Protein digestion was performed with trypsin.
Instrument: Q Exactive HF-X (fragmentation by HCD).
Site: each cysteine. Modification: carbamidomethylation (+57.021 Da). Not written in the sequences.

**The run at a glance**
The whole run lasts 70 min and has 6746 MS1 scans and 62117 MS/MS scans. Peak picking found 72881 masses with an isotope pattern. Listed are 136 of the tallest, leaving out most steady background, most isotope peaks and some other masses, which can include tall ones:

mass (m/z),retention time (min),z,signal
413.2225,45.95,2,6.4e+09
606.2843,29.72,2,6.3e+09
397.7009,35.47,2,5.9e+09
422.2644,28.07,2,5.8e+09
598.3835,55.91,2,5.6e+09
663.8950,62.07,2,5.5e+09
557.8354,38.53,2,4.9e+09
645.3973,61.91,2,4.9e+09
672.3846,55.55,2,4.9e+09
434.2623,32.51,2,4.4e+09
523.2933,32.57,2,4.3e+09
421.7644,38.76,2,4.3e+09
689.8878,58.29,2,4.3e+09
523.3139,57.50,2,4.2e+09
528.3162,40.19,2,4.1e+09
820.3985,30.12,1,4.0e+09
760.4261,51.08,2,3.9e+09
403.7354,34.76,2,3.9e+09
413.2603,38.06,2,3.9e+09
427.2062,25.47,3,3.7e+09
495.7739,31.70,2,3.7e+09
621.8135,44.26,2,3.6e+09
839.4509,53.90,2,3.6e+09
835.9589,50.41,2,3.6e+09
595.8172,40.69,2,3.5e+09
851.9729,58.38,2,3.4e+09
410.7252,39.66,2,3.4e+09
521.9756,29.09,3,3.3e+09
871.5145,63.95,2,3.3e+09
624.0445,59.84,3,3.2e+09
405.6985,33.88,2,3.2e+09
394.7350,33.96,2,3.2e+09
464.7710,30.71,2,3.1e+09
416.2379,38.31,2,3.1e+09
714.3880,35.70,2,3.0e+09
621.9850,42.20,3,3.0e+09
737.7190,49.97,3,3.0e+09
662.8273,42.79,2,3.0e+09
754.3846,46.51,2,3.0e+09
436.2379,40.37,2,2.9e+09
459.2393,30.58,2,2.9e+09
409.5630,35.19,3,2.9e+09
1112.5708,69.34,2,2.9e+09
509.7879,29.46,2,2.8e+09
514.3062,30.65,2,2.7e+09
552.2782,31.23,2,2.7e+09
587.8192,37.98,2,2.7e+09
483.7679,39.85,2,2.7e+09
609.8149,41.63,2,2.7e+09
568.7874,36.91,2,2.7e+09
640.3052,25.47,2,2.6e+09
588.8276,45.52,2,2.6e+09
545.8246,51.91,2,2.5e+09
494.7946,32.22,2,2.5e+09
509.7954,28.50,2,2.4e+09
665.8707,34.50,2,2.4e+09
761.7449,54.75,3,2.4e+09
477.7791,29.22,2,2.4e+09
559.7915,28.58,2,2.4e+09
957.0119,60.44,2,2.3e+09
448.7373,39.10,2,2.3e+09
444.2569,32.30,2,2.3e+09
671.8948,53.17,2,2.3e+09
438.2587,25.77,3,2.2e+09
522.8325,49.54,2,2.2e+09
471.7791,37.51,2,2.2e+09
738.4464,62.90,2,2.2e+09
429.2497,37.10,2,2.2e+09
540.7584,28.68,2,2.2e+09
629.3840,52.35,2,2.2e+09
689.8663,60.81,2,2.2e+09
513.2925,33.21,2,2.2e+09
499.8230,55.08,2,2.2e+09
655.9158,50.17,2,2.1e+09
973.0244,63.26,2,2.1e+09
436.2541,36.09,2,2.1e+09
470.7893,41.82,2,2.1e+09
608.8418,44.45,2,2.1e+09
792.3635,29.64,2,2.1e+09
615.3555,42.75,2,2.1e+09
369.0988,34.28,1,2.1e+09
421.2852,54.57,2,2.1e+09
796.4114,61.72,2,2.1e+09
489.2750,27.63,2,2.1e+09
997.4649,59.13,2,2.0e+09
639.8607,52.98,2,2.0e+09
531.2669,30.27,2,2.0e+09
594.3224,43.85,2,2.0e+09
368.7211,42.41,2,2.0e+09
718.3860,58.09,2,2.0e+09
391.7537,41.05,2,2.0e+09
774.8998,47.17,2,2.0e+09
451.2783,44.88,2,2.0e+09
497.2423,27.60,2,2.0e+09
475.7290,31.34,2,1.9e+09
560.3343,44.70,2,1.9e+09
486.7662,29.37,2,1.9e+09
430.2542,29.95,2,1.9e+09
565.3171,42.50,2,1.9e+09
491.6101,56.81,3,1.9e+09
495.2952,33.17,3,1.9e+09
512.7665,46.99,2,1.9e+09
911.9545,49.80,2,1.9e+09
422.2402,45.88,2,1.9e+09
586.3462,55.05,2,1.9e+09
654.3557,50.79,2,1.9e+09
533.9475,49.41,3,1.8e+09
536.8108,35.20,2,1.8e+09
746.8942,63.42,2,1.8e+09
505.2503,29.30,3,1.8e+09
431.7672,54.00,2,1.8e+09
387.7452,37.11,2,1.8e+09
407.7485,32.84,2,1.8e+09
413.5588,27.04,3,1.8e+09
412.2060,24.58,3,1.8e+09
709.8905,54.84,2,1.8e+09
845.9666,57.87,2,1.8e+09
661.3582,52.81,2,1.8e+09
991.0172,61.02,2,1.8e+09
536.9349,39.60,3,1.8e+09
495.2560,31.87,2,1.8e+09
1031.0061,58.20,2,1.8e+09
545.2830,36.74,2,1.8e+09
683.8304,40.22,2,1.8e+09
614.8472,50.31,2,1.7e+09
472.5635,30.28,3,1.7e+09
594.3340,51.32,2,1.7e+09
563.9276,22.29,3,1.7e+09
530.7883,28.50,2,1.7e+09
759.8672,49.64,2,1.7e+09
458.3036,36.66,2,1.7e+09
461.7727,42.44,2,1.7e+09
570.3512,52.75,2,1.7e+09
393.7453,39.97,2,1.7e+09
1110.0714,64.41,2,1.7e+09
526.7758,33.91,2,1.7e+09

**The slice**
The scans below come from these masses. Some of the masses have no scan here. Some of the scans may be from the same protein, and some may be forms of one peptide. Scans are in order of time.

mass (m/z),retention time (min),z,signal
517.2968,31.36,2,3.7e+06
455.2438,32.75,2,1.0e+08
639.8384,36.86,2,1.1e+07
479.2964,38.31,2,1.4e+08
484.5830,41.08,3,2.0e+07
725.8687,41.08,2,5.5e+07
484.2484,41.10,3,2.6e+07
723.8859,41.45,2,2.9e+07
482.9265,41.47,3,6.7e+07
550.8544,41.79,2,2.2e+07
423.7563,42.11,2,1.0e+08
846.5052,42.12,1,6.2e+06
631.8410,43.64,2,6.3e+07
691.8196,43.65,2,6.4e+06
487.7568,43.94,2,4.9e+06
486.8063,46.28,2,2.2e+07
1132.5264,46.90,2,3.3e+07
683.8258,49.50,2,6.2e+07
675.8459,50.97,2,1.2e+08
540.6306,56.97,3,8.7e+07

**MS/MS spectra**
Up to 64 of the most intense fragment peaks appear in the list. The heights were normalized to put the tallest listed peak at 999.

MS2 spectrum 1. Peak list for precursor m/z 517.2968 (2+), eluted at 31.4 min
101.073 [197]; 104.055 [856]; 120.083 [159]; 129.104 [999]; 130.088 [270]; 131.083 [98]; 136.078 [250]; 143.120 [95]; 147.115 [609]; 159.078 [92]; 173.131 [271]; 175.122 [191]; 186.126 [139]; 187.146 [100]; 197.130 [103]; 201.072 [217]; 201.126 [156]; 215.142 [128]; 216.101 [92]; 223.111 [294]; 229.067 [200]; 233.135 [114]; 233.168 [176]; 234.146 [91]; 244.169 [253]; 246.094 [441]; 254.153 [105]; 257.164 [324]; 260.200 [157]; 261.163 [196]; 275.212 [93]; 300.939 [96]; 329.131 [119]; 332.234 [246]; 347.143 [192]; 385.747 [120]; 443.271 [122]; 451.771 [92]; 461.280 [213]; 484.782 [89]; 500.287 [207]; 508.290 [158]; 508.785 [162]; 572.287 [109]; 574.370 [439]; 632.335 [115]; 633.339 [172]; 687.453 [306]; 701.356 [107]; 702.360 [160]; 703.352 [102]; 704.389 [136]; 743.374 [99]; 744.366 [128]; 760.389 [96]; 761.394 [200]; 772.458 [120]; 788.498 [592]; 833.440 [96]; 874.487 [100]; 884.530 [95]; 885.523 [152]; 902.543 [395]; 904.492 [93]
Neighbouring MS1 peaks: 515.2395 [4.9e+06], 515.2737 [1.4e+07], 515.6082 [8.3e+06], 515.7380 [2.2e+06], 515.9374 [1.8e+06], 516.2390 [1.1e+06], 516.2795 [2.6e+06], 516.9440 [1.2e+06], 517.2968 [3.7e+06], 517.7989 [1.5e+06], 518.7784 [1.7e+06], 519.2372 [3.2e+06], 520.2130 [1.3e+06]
Best hit: MNTLLEGKK (99%)
Protein: Enoyl-[acyl-carrier-protein] reductase [NADH] (fabI, A0A2R7ZUC7)
Annotated peaks: 104.055 imm(M), 129.104 y1-H2O, 130.088 y1-NH3, 147.115 y1, 186.126 GK internal, 187.146 TL-CO internal, 197.130 TL-H2O internal, 215.142 TL internal, 216.101 NT internal, 229.067 b2-NH3, 246.094 b2, 275.212 y2, 329.131 b3-H2O, 332.234 y3, 347.143 b3, 385.747 y7-H2O^2, 443.271 y4-H2O, 451.771 y8^2, 461.280 y4, 508.290 precursor-H2O^2, 508.785 precursor-NH3^2, 574.370 y5, 687.453 y6, 702.360 b6, 788.498 y7, 884.530 y8-H2O, 885.523 y8-NH3, 902.543 y8

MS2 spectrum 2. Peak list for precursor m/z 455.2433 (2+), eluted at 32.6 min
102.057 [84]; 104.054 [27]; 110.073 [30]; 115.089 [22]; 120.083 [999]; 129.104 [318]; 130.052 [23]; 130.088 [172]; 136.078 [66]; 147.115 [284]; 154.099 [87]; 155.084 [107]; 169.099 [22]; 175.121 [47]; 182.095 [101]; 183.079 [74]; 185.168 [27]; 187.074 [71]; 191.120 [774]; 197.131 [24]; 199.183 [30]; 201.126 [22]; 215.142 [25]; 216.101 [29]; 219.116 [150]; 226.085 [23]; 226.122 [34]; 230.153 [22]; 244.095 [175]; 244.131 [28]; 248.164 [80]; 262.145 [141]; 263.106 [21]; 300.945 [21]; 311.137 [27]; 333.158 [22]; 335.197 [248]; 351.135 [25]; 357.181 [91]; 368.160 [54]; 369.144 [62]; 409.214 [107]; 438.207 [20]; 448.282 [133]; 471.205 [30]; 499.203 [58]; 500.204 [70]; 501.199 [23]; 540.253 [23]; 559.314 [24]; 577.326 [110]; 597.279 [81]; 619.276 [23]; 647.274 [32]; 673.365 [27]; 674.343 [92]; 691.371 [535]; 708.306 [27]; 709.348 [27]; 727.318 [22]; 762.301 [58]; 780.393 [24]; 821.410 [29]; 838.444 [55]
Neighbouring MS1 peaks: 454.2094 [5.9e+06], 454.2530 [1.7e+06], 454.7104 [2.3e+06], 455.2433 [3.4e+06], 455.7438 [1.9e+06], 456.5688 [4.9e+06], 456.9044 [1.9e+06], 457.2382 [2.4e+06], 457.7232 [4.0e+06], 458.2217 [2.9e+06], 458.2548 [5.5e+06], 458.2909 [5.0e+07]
Best hit: AFNEISTK (99%)
Protein: Enoyl-[acyl-carrier-protein] reductase [NADH] (fabI, A0A2R7ZUC7)
Annotated peaks: 102.057 imm(E), 120.083 imm(F), 129.104 y1-H2O, 130.088 y1-NH3, 147.115 y1, 191.120 a2, 201.126 IS internal, 216.101 NE-CO internal, 219.116 b2, 226.085 NE-H2O internal, 230.153 y2-H2O, 244.095 NE internal, 248.164 y2, 333.158 b3, 335.197 y3, 357.181 NEI internal, 448.282 y4, 559.314 y5-H2O, 577.326 y5, 673.365 y6-H2O, 674.343 y6-NH3, 691.371 y6, 821.410 y7-NH3, 838.444 y7

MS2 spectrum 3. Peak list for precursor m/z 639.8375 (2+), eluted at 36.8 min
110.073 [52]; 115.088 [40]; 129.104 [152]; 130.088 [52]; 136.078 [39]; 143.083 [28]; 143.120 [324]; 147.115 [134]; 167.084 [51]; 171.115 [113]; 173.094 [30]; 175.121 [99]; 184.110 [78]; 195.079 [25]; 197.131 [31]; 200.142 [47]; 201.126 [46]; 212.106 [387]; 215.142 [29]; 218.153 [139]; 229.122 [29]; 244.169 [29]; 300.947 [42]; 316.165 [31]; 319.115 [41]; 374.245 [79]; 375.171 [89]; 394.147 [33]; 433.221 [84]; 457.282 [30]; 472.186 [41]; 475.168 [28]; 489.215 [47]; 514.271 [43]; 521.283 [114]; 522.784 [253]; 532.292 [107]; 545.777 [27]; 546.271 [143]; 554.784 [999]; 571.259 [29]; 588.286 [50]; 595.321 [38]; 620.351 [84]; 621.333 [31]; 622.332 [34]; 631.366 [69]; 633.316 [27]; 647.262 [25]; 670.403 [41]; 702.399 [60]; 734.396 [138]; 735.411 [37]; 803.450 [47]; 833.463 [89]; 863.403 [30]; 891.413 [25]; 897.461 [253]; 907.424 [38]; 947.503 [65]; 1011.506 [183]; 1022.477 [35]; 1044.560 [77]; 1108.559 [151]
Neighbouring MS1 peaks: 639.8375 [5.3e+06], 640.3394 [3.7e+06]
Best hit: AVPNYNVM[Oxidation]GVAK (99%)
Protein: Enoyl-[acyl-carrier-protein] reductase [NADH] (fabI, A0A2R7ZUC7)
Annotated peaks: 129.104 y1-H2O, 130.088 y1-NH3, 136.078 imm(Y), 143.120 a2, 147.115 y1, 171.115 b2, 184.110 PN-CO internal, 197.131 VP internal, 200.142 y2-H2O, 201.126 y2-NH3, 212.106 PN internal, 218.153 y2, 374.245 y4, 375.171 PNY internal, 457.282 y5-CH4SO, 489.215 PNYN internal, 521.283 y5, 522.784 y10-CH4SO^2, 546.271 y10-NH3^2, 554.784 y10^2, 588.286 PNYNV internal, 620.351 y6, 734.396 y7, 833.463 y8-CH4SO, 897.461 y8, 947.503 y9-CH4SO, 1011.506 y9, 1044.560 y10-CH4SO, 1108.559 y10

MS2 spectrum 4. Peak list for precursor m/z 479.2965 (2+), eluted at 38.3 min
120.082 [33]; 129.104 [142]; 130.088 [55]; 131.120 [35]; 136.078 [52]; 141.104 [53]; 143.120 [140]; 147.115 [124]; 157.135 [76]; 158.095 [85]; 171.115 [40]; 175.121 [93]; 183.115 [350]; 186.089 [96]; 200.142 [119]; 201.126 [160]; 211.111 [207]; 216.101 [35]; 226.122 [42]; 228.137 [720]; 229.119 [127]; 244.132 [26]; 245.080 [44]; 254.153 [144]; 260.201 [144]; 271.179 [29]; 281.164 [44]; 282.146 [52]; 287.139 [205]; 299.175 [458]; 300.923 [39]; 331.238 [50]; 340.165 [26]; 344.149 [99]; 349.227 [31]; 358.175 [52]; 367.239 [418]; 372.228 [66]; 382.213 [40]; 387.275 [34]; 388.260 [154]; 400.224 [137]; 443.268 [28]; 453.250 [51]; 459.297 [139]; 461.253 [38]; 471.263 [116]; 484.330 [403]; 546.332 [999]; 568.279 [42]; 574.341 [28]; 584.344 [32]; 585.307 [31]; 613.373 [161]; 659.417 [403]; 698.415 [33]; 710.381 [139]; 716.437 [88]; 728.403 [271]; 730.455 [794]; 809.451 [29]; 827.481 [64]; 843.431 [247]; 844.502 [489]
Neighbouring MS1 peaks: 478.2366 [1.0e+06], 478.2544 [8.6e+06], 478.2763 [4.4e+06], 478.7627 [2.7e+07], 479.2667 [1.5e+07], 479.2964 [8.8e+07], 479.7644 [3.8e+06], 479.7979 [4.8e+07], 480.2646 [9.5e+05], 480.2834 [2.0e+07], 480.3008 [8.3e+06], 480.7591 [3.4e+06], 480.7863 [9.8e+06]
Best hit: INAISAGAIK (99%)
Protein: Enoyl-[acyl-carrier-protein] reductase [NADH] (fabI, A0A2R7ZUC7)
Annotated peaks: 129.104 y1-H2O, 130.088 y1-NH3, 147.115 y1, 158.095 NA-CO internal, 183.115 IS-H2O internal, 186.089 NA internal, 200.142 a2, 201.126 IS internal, 211.111 b2-NH3, 216.101 SAG internal, 228.137 b2, 260.201 y2, 271.179 a3, 281.164 b3-H2O, 282.146 b3-NH3, 287.139 SAGA internal, 299.175 b3, 331.238 y3, 388.260 y4, 459.297 y5, 546.332 y6, 659.417 y7, 730.455 y8, 827.481 y9-NH3, 844.502 y9

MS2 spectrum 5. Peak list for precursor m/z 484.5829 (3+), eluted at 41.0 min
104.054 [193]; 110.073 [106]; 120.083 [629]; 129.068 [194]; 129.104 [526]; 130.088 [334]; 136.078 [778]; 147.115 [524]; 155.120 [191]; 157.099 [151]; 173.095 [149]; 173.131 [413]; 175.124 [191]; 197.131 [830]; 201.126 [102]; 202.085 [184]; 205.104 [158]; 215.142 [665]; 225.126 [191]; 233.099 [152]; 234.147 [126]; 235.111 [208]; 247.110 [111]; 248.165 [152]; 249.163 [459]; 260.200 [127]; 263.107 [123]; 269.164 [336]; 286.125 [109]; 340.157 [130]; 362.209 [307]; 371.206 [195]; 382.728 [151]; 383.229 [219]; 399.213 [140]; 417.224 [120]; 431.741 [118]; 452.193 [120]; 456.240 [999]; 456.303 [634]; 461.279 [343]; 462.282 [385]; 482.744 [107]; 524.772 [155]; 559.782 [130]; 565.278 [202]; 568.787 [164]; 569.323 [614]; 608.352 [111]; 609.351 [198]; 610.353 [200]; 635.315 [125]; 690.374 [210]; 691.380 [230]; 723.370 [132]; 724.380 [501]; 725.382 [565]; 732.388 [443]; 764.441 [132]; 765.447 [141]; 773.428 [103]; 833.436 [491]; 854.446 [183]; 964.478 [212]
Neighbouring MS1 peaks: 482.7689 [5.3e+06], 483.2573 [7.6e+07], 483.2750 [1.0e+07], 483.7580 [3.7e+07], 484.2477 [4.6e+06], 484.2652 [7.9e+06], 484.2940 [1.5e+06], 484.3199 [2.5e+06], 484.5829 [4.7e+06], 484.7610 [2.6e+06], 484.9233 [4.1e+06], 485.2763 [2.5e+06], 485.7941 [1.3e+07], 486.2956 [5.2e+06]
Best hit: GGSIATMTYIGSHR via the M+1 peak (99%)
Protein: Enoyl-[acyl-carrier-protein] reductase [NADH] (fabI, A0A2R7ZUC7)
Annotated peaks: 104.054 imm(M), 110.073 imm(H), 136.078 imm(Y), 175.124 y1, 202.085 b3, 399.213 y3, 417.224 y7^2, 456.240 y4, 482.744 y8^2, 559.782 y10-H2O^2, 568.787 y10^2, 569.323 y5, 732.388 y6, 833.436 y7, 964.478 y8

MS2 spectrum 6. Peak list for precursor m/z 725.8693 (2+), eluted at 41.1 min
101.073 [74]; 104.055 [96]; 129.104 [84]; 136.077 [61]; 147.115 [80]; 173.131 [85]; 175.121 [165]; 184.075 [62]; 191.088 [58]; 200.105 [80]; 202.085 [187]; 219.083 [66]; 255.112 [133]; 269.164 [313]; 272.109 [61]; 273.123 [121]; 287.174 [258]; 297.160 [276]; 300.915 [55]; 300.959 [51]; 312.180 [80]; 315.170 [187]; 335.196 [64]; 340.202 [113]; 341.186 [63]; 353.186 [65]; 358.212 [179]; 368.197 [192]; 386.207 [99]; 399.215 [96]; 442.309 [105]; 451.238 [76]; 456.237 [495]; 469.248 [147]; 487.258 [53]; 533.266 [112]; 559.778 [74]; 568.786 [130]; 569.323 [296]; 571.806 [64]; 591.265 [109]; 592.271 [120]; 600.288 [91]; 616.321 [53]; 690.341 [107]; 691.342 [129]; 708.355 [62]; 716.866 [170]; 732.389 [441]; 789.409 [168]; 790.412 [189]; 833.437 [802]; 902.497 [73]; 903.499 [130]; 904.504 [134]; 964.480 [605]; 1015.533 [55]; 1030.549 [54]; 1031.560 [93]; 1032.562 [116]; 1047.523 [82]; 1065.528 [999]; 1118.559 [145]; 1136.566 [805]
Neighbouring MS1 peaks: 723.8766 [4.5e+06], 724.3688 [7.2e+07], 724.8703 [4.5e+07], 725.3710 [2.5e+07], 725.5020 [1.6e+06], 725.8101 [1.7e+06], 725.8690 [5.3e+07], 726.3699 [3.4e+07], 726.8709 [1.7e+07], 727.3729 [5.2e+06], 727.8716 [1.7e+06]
Best hit: GGSIATMTYIGSHR (99%)
Protein: Enoyl-[acyl-carrier-protein] reductase [NADH] (fabI, A0A2R7ZUC7)
Annotated peaks: 104.055 imm(M), 136.077 imm(Y), 175.121 y1, 184.075 b3-H2O, 202.085 b3, 287.174 a4, 297.160 b4-H2O, 312.180 y2, 315.170 b4, 358.212 a5, 368.197 b5-H2O, 386.207 b5, 399.215 y3, 456.237 y4, 469.248 b6-H2O, 487.258 b6, 533.266 y9^2, 559.778 y10-H2O^2, 568.786 y10^2, 569.323 y5, 600.288 b7-H2O, 616.321 y11-H2O^2, 716.866 precursor-H2O^2, 732.389 y6, 833.437 y7, 964.480 y8, 1047.523 y9-H2O, 1065.528 y9, 1118.559 y10-H2O, 1136.566 y10
Probably mixed in: MSAQQIVVADEEK/2 at m/z 724.37, with 147.115 y1, 219.083 b2, 591.265 y5, 690.341 y6, 789.409 y7, 902.497 y8, 1030.549 y9

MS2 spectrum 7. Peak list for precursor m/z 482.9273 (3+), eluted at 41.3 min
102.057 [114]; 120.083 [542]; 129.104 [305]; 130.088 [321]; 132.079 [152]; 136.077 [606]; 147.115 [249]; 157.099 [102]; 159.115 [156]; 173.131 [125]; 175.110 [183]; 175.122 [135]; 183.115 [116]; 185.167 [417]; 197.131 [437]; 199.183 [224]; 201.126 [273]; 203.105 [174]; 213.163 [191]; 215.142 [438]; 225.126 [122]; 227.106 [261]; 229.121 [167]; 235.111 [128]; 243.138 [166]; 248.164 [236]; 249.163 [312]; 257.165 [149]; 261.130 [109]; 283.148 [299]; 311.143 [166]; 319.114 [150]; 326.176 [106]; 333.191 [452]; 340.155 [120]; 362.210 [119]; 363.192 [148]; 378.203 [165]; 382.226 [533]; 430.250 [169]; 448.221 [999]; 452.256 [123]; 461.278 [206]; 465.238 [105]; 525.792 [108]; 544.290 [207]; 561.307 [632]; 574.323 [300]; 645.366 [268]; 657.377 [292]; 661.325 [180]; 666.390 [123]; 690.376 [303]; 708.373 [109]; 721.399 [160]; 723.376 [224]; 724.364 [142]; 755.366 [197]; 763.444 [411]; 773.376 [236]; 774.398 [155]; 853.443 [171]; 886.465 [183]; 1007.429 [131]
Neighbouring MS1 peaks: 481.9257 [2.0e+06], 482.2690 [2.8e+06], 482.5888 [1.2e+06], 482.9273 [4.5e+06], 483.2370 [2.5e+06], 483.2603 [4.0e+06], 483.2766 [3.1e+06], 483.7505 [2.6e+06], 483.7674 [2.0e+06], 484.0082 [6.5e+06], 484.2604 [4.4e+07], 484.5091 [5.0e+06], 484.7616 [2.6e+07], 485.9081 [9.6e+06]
Best hit: KEELEGSLLDASR (90%)
Protein: Enoyl-[acyl-carrier-protein] reductase [NADH] (fabI, A0A2R7ZUC7)
Annotated peaks: 102.057 imm(E), 175.122 y1, 333.191 y3, 448.221 y4, 465.238 y9-H2O^2, 561.307 y5, 755.366 b7-H2O, 773.376 b7, 886.465 b8

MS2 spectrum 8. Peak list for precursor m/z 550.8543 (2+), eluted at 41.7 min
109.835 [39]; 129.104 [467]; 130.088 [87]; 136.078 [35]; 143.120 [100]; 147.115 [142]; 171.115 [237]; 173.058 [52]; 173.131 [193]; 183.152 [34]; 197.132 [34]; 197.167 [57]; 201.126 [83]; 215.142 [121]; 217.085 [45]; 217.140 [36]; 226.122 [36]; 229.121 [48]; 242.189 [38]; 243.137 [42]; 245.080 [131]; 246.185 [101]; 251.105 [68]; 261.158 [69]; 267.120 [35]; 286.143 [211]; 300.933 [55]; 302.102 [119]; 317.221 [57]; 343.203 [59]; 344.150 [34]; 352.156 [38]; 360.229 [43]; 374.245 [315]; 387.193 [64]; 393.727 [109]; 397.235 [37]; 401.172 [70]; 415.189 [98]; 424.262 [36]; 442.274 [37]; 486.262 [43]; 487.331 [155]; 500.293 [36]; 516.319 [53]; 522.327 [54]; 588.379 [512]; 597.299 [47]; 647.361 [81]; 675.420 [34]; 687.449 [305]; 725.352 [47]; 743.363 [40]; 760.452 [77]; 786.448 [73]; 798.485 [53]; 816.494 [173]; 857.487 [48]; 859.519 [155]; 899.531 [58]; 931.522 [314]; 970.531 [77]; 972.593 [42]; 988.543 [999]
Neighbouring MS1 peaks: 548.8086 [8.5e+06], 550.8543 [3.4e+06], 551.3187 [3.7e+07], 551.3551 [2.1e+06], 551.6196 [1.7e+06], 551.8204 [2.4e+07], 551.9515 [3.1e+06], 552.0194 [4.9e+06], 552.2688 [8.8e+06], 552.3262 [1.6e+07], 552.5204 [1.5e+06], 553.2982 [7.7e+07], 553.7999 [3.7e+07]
Best hit: KIVIMGVVNK (90%)
Protein: Enoyl-[acyl-carrier-protein] reductase [NADH] (fabI, A0A2R7ZUC7)
Annotated peaks: 129.104 y1-H2O, 130.088 y1-NH3, 147.115 y1, 242.189 b2, 261.158 y2, 343.203 y3-NH3, 360.229 y3, 442.274 y4-NH3, 516.319 y5, 647.361 y6, 760.452 y7, 859.519 y8, 972.593 y9

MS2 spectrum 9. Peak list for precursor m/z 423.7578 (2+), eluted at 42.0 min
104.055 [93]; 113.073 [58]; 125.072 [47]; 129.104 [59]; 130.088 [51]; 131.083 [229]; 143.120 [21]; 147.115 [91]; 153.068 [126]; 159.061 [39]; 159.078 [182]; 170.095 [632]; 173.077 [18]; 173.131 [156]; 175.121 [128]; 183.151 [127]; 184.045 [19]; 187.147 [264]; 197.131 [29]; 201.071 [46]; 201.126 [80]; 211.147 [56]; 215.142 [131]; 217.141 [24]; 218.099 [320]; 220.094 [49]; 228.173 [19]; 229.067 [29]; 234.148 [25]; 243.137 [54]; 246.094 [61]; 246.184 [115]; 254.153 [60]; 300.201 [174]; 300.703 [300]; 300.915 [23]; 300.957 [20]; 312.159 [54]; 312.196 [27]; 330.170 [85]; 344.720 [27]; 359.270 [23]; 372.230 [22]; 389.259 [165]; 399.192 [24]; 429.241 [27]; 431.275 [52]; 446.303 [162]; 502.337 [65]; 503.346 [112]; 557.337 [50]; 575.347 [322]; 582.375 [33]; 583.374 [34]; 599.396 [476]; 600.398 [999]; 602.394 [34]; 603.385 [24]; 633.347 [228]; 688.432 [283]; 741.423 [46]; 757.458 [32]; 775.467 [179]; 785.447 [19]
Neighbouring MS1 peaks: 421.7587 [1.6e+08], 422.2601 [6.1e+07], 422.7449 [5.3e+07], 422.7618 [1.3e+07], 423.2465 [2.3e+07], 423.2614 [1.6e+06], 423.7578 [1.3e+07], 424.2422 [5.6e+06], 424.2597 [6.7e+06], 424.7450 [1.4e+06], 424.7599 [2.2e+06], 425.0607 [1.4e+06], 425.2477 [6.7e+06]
Best hit: ASLESIVK (99%)
Protein: Enoyl-[acyl-carrier-protein] reductase [NADH] (fabI, A0A2R7ZUC7)
Annotated peaks: 129.104 y1-H2O, 130.088 y1-NH3, 131.083 a2, 147.115 y1, 159.078 b2, 215.142 y4-NH3^2, 228.173 y2-H2O, 246.184 y2, 254.153 b3-H2O, 312.159 SLE-H2O internal, 330.170 SLE internal, 344.720 y6^2, 359.270 y3, 429.241 ESIV internal, 446.303 y4, 557.337 y5-H2O, 575.347 y5, 688.432 y6, 757.458 y7-H2O, 775.467 y7

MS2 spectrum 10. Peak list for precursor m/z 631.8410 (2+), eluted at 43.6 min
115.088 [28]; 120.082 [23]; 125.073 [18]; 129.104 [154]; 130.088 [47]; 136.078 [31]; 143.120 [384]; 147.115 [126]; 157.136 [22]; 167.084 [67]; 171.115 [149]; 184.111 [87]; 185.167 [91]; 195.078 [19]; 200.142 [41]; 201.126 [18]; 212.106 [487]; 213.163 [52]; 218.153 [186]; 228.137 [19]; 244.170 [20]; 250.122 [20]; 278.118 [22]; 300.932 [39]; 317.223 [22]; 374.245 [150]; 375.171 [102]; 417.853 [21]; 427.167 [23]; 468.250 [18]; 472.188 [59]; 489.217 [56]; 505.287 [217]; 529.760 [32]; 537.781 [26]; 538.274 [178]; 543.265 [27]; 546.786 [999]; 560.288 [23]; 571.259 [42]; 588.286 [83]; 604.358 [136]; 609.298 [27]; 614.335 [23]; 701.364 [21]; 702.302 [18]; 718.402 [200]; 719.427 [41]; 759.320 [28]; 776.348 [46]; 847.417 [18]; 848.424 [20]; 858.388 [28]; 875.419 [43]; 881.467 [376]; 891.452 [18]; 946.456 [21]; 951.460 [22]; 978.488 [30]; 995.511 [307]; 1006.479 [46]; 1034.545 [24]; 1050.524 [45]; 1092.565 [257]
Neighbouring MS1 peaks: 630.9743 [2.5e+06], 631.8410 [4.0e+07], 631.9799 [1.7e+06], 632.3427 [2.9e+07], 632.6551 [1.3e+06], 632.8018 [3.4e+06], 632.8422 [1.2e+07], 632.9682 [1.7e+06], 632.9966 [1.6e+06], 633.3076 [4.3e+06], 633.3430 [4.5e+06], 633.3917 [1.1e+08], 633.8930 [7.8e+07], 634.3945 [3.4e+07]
Compared with scan 3, this peptide measures about 15.99 Da lighter. Recurring here: scan 3's b2, y1, y2 and y4. Shifted by that mass: that scan's y5 to 505.287, y6 to 604.358, y7 to 718.402, y8 to 881.467, y9 to 995.511.
Best hit: AVPNYNVMGVAK (99%)
Protein: Enoyl-[acyl-carrier-protein] reductase [NADH] (fabI, A0A2R7ZUC7)
Annotated peaks: 129.104 y1-H2O, 130.088 y1-NH3, 136.078 imm(Y), 143.120 a2, 147.115 y1, 171.115 b2, 184.111 PN-CO internal, 200.142 y2-H2O, 201.126 y2-NH3, 212.106 PN internal, 218.153 y2, 228.137 GVA internal, 250.122 NY-CO internal, 278.118 NY internal, 317.223 y3, 374.245 y4, 375.171 PNY internal, 489.217 PNYN internal, 505.287 y5, 538.274 y10-NH3^2, 546.786 y10^2, 588.286 PNYNV internal, 604.358 y6, 718.402 y7, 881.467 y8, 946.456 b9, 978.488 y9-NH3, 995.511 y9, 1092.565 y10

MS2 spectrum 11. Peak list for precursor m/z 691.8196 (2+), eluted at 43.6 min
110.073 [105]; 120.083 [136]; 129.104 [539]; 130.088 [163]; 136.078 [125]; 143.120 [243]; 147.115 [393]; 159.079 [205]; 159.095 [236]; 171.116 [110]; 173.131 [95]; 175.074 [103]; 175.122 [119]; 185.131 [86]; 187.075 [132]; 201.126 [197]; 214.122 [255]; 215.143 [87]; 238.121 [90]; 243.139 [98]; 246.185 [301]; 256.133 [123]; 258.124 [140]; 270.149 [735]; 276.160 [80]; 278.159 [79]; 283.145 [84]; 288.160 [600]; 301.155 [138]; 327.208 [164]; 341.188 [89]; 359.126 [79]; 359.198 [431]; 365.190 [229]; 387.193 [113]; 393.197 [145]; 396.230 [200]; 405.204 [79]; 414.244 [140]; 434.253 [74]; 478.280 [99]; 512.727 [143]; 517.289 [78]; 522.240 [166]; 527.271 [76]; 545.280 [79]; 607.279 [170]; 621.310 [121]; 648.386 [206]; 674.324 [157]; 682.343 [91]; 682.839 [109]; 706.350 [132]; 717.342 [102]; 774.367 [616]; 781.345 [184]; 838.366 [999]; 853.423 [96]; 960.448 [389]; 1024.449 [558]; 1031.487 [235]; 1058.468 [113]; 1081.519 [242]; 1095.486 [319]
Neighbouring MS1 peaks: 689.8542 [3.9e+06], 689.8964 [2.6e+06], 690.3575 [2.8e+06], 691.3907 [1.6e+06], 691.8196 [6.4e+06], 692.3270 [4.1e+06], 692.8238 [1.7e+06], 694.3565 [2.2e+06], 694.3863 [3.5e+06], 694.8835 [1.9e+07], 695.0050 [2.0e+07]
Best hit: SSIAWGCVEAM[Oxidation]R (90%)
Protein: Enoyl-[acyl-carrier-protein] reductase [NADH] (fabI, A0A2R7ZUC7)
Annotated peaks: 159.095 imm(W), 175.074 b2, 175.122 y1, 270.149 b3-H2O, 288.160 b3, 341.188 b4-H2O, 359.198 b4, 393.197 y3, 512.727 y8^2, 522.240 y4, 527.271 b5-H2O, 545.280 b5, 621.310 y5, 717.342 y6-CH4SO, 774.367 y7-CH4SO, 781.345 y6, 838.366 y7, 960.448 y8-CH4SO, 1024.449 y8, 1031.487 y9-CH4SO, 1095.486 y9

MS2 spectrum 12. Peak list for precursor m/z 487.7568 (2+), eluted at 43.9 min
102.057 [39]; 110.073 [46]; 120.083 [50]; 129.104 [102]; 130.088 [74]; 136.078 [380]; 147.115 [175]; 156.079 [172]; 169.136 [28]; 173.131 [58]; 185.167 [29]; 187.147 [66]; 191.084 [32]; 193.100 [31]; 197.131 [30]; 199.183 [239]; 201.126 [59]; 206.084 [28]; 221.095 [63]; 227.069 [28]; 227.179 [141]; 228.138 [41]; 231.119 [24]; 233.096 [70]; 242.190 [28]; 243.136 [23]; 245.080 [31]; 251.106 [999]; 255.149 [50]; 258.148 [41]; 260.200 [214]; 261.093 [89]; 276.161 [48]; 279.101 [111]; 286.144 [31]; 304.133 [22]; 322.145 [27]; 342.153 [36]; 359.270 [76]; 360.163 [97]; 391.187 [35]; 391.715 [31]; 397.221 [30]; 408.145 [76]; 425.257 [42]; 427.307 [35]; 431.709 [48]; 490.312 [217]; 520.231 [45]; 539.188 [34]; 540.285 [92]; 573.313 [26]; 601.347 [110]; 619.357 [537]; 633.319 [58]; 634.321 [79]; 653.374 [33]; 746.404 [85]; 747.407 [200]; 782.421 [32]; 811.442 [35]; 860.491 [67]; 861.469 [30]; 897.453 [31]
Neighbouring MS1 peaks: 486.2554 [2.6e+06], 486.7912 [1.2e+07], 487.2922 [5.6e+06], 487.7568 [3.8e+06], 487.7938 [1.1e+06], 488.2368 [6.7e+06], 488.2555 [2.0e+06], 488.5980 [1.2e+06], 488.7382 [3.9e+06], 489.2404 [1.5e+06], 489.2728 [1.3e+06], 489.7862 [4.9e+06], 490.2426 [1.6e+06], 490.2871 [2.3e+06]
Best hit: YGTIDGLVH (95%)
Protein: Enoyl-[acyl-carrier-protein] reductase [NADH] (fabI, A0A2R7ZUC7)
Annotated peaks: 110.073 imm(H), 136.078 imm(Y), 156.079 y1, 193.100 a2, 221.095 b2, 255.149 y2, 304.133 b3-H2O, 322.145 b3, 397.221 y8-H2O^2, 425.257 y4, 540.285 y5, 653.374 y6, 811.442 y8

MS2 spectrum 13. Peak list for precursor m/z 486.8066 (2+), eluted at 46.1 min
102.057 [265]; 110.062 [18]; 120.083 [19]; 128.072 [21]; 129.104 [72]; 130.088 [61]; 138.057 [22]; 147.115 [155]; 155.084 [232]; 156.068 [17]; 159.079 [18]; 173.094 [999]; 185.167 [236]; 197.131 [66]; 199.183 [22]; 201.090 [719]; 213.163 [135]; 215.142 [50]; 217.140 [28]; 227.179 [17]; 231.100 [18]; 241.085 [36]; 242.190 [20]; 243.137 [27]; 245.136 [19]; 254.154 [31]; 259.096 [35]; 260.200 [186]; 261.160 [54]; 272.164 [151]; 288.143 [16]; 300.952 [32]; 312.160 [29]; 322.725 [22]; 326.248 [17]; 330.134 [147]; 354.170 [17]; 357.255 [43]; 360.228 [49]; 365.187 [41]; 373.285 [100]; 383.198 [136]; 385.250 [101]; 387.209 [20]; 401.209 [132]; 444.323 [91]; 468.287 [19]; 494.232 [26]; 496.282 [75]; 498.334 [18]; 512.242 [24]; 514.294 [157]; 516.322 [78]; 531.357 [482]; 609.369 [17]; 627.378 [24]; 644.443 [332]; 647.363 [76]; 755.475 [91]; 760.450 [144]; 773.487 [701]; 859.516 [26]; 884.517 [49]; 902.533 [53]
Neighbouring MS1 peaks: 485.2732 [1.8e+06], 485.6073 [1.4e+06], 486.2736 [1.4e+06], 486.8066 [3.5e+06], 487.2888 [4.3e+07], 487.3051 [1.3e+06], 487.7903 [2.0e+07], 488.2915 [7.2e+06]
Compared with scan 8, this peptide measures about 128.10 Da lighter. Shared peaks include scan 8's y1, y2, y3, y5, y6, y7 and y8.
Best hit: IVIMGVVNK (90%)
Protein: Enoyl-[acyl-carrier-protein] reductase [NADH] (fabI, A0A2R7ZUC7)
Annotated peaks: 129.104 y1-H2O, 130.088 y1-NH3, 147.115 y1, 185.167 a2, 213.163 b2, 261.160 y2, 326.248 b3, 360.228 y3, 516.322 y5, 647.363 y6, 760.450 y7, 859.516 y8
Probably mixed in: AEEISALIK/2 at m/z 487.29, with 201.090 b2, 260.200 y2, 330.134 b3, 373.285 y3, 444.323 y4, 531.357 y5, 644.443 y6, 773.487 y7, 902.533 y8

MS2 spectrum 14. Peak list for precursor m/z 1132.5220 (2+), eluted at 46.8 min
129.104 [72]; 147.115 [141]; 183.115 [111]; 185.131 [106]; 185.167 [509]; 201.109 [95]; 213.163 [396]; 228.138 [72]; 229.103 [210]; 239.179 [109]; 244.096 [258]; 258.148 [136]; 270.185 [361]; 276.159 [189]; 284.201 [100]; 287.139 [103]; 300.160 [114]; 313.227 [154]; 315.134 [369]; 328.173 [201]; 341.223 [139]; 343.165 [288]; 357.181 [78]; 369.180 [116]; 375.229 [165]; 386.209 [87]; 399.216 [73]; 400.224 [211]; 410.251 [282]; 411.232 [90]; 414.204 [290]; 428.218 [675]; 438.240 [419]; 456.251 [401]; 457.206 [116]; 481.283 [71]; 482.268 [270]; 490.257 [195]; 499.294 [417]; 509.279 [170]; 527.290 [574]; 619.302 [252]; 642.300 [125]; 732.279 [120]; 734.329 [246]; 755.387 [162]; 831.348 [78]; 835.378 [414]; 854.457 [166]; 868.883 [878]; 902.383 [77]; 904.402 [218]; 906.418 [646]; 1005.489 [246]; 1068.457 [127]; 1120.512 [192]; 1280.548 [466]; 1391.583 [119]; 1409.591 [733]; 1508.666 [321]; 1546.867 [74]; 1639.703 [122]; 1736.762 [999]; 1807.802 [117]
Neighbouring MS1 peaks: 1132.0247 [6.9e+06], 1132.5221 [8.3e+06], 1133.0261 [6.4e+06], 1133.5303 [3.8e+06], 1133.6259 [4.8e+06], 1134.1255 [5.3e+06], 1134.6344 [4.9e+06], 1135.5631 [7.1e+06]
Best hit: LVGADAPMVECDVATDEDVEK via the M+1 peak (99%)
Protein: Enoyl-[acyl-carrier-protein] reductase [NADH] (fabI, A0A2R7ZUC7)
Annotated peaks: 129.104 y1-H2O, 147.115 y1, 185.167 a2, 201.109 PM-CO internal, 213.163 b2, 228.138 VGA internal, 229.103 PM internal, 244.096 GAD internal, 258.148 y2-H2O, 270.185 b3, 276.159 y2, 313.227 a4, 315.134 GADA internal, 328.173 PMV internal, 341.223 b4, 343.165 VGAD internal, 375.229 y3, 438.240 b5-H2O, 456.251 b5, 490.257 y4, 499.294 a6, 509.279 b6-H2O, 527.290 b6, 619.302 y5, 732.279 PMVECD internal, 734.329 y6, 755.387 b8, 835.378 y7, 854.457 b9, 868.883 y15^2, 904.402 y16^2, 906.418 y8, 1005.489 y9, 1120.512 y10, 1280.548 y11, 1391.583 y12-H2O, 1409.591 y12, 1508.666 y13, 1639.703 y14, 1736.762 y15, 1807.802 y16

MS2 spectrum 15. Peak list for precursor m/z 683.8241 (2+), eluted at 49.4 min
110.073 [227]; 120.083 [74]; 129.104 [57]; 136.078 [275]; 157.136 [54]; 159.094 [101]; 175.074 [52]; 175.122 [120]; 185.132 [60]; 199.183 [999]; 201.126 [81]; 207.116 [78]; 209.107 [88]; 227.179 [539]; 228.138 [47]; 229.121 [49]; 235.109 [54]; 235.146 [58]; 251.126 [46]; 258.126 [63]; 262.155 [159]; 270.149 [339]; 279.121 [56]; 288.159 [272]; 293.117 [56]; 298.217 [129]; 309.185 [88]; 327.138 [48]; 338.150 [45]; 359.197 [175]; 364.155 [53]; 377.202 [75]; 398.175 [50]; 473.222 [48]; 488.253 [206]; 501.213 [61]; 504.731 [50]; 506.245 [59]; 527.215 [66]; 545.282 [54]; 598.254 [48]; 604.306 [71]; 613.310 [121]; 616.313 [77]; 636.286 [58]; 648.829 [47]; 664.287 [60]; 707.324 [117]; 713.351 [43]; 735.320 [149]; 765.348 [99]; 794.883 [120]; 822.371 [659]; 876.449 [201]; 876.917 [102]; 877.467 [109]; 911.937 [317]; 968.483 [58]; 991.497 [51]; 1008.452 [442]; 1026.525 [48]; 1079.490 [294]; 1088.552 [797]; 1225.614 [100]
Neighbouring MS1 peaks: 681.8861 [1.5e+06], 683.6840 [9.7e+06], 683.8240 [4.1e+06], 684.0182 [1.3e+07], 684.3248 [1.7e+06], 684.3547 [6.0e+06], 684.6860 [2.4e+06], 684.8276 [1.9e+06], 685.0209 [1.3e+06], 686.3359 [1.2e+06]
Against scan 11, this peptide measures about 15.99 Da lighter. The peaks in common include that scan's b2, b3, b4, b5 and y1. Moved by the same mass: that scan's y3 to 377.202, y4 to 506.245, y6 to 765.348, y7 to 822.371, y8 to 1008.452.
Best hit: SSIAWGCVEAMR (99%)
Protein: Enoyl-[acyl-carrier-protein] reductase [NADH] (fabI, A0A2R7ZUC7)
Annotated peaks: 159.094 imm(W), 175.074 b2, 175.122 y1, 270.149 b3-H2O, 288.159 b3, 359.197 b4, 377.202 y3, 504.731 y8^2, 506.245 y4, 545.282 b5, 765.348 y6, 822.371 y7, 1008.452 y8, 1079.490 y9

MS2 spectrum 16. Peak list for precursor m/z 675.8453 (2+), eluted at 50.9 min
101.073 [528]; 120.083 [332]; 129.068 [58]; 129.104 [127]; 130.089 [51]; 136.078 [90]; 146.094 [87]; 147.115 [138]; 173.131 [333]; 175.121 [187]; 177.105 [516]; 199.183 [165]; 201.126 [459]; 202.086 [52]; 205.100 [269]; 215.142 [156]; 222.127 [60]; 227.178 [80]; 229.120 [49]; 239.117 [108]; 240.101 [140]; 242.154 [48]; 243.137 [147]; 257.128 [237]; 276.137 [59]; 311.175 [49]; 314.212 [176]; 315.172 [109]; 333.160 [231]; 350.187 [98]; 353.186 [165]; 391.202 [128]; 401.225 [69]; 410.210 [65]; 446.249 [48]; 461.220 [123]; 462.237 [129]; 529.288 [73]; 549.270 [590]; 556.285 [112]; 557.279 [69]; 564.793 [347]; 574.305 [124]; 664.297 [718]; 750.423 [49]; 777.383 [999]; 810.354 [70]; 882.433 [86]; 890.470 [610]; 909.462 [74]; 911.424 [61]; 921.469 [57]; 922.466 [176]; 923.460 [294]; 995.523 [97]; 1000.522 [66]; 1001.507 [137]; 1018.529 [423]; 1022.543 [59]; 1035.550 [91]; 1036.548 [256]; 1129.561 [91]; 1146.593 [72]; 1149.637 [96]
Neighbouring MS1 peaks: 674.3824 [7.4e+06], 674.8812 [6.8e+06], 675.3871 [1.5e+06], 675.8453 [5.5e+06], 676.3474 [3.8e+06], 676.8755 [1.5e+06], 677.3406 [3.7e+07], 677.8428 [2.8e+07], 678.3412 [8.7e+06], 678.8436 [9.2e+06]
Best hit: GFQQLLDSASER (99%)
Protein: Enoyl-[acyl-carrier-protein] reductase [NADH] (fabI, A0A2R7ZUC7)
Annotated peaks: 101.073 imm(Q), 120.083 imm(F), 175.121 y1, 177.105 a2, 199.183 LL-CO internal, 201.126 LD-CO internal, 205.100 b2, 227.178 LL internal, 229.120 LD internal, 242.154 QL internal, 257.128 QQ internal, 276.137 FQ internal, 333.160 b3, 391.202 y3, 461.220 b4, 462.237 y4, 549.270 y5, 557.279 b5-NH3, 564.793 y10-H2O^2, 574.305 b5, 664.297 y6, 777.383 y7, 890.470 y8, 1000.522 y9-H2O, 1001.507 y9-NH3, 1018.529 y9, 1129.561 y10-NH3, 1146.593 y10

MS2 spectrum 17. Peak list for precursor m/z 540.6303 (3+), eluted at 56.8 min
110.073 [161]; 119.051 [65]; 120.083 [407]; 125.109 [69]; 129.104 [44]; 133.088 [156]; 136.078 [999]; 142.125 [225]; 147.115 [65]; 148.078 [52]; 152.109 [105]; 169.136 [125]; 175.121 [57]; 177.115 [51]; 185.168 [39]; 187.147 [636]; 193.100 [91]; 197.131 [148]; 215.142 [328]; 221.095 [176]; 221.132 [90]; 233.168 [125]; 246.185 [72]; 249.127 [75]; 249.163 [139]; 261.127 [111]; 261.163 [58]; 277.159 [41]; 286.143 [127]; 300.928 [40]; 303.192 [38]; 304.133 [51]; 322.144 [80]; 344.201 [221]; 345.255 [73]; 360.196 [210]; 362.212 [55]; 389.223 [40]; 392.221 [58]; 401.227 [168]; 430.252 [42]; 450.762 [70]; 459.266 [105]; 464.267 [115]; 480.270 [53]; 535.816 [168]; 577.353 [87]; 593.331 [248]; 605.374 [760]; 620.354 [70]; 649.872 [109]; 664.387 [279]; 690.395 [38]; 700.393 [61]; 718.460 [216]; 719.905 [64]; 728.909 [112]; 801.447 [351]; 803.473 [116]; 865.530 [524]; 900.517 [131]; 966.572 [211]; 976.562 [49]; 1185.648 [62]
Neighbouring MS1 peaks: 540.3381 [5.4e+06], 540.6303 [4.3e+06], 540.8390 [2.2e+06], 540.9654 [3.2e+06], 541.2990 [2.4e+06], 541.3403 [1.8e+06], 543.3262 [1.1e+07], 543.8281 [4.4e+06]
Against scan 12, this peptide measures about 645.37 Da heavier. Shared peaks include that scan's b2 and b3. Shifted by that mass: scan 12's y1 to 801.447 (y7 here), y2 to 900.517 (y8 here), y5 to 1185.648 (y11 here).
Best hit: YGTIDGLVHSIAFAR (99%)
Protein: Enoyl-[acyl-carrier-protein] reductase [NADH] (fabI, A0A2R7ZUC7)
Annotated peaks: 110.073 imm(H), 120.083 imm(F), 136.078 imm(Y), 175.121 y1, 193.100 a2, 221.095 b2, 286.143 IDG internal, 304.133 b3-H2O, 322.144 b3, 392.221 y7-H2O^2, 401.227 y7^2, 450.762 y8^2, 464.267 y4, 535.816 y10^2, 577.353 y5, 593.331 y11^2, 649.872 y12^2, 664.387 y6, 700.393 y13^2, 719.905 y14-H2O^2, 728.909 y14^2, 801.447 y7, 900.517 y8, 1185.648 y11
Probably mixed in: LTFLPYVVK/2 at m/z 540.34, with 147.115 y1, 215.142 b2, 246.185 y2, 345.255 y3, 362.212 b3, 605.374 y5, 718.460 y6, 865.530 y7

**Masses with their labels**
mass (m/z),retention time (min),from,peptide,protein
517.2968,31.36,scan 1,MNTLLEGKK,fabI
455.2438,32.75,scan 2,AFNEISTK,fabI
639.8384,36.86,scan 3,AVPNYNVM[Oxidation]GVAK,fabI
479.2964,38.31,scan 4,INAISAGAIK,fabI
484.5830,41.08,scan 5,GGSIATMTYIGSHR via the M+1 peak,fabI
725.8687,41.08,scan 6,GGSIATMTYIGSHR,fabI
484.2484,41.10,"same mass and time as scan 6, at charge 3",GGSIATMTYIGSHR,fabI
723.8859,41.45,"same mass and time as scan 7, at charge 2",KEELEGSLLDASR,fabI
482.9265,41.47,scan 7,KEELEGSLLDASR,fabI
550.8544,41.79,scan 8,KIVIMGVVNK,fabI
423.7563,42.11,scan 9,ASLESIVK,fabI
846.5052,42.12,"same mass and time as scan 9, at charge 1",ASLESIVK,fabI
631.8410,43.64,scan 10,AVPNYNVMGVAK,fabI
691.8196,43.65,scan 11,SSIAWGCVEAM[Oxidation]R,fabI
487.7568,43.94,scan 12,YGTIDGLVH,fabI
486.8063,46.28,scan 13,IVIMGVVNK,fabI
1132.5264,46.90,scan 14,LVGADAPMVECDVATDEDVEK via the M+1 peak,fabI
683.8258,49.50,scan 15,SSIAWGCVEAMR,fabI
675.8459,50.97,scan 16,GFQQLLDSASER,fabI
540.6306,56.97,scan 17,YGTIDGLVHSIAFAR,fabI

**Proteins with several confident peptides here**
- Scans 1, 2, 3, 4, 5, 6, 7, 8, 9, 10, 11, 12, 13, 14, 15, 16 and 17: 14 peptides of Enoyl-[acyl-carrier-protein] reductase [NADH] (fabI, A0A2R7ZUC7). These scans cover residues 1-30, 52-108, 136-169, 182-191 and 200-211 of its 252 residues.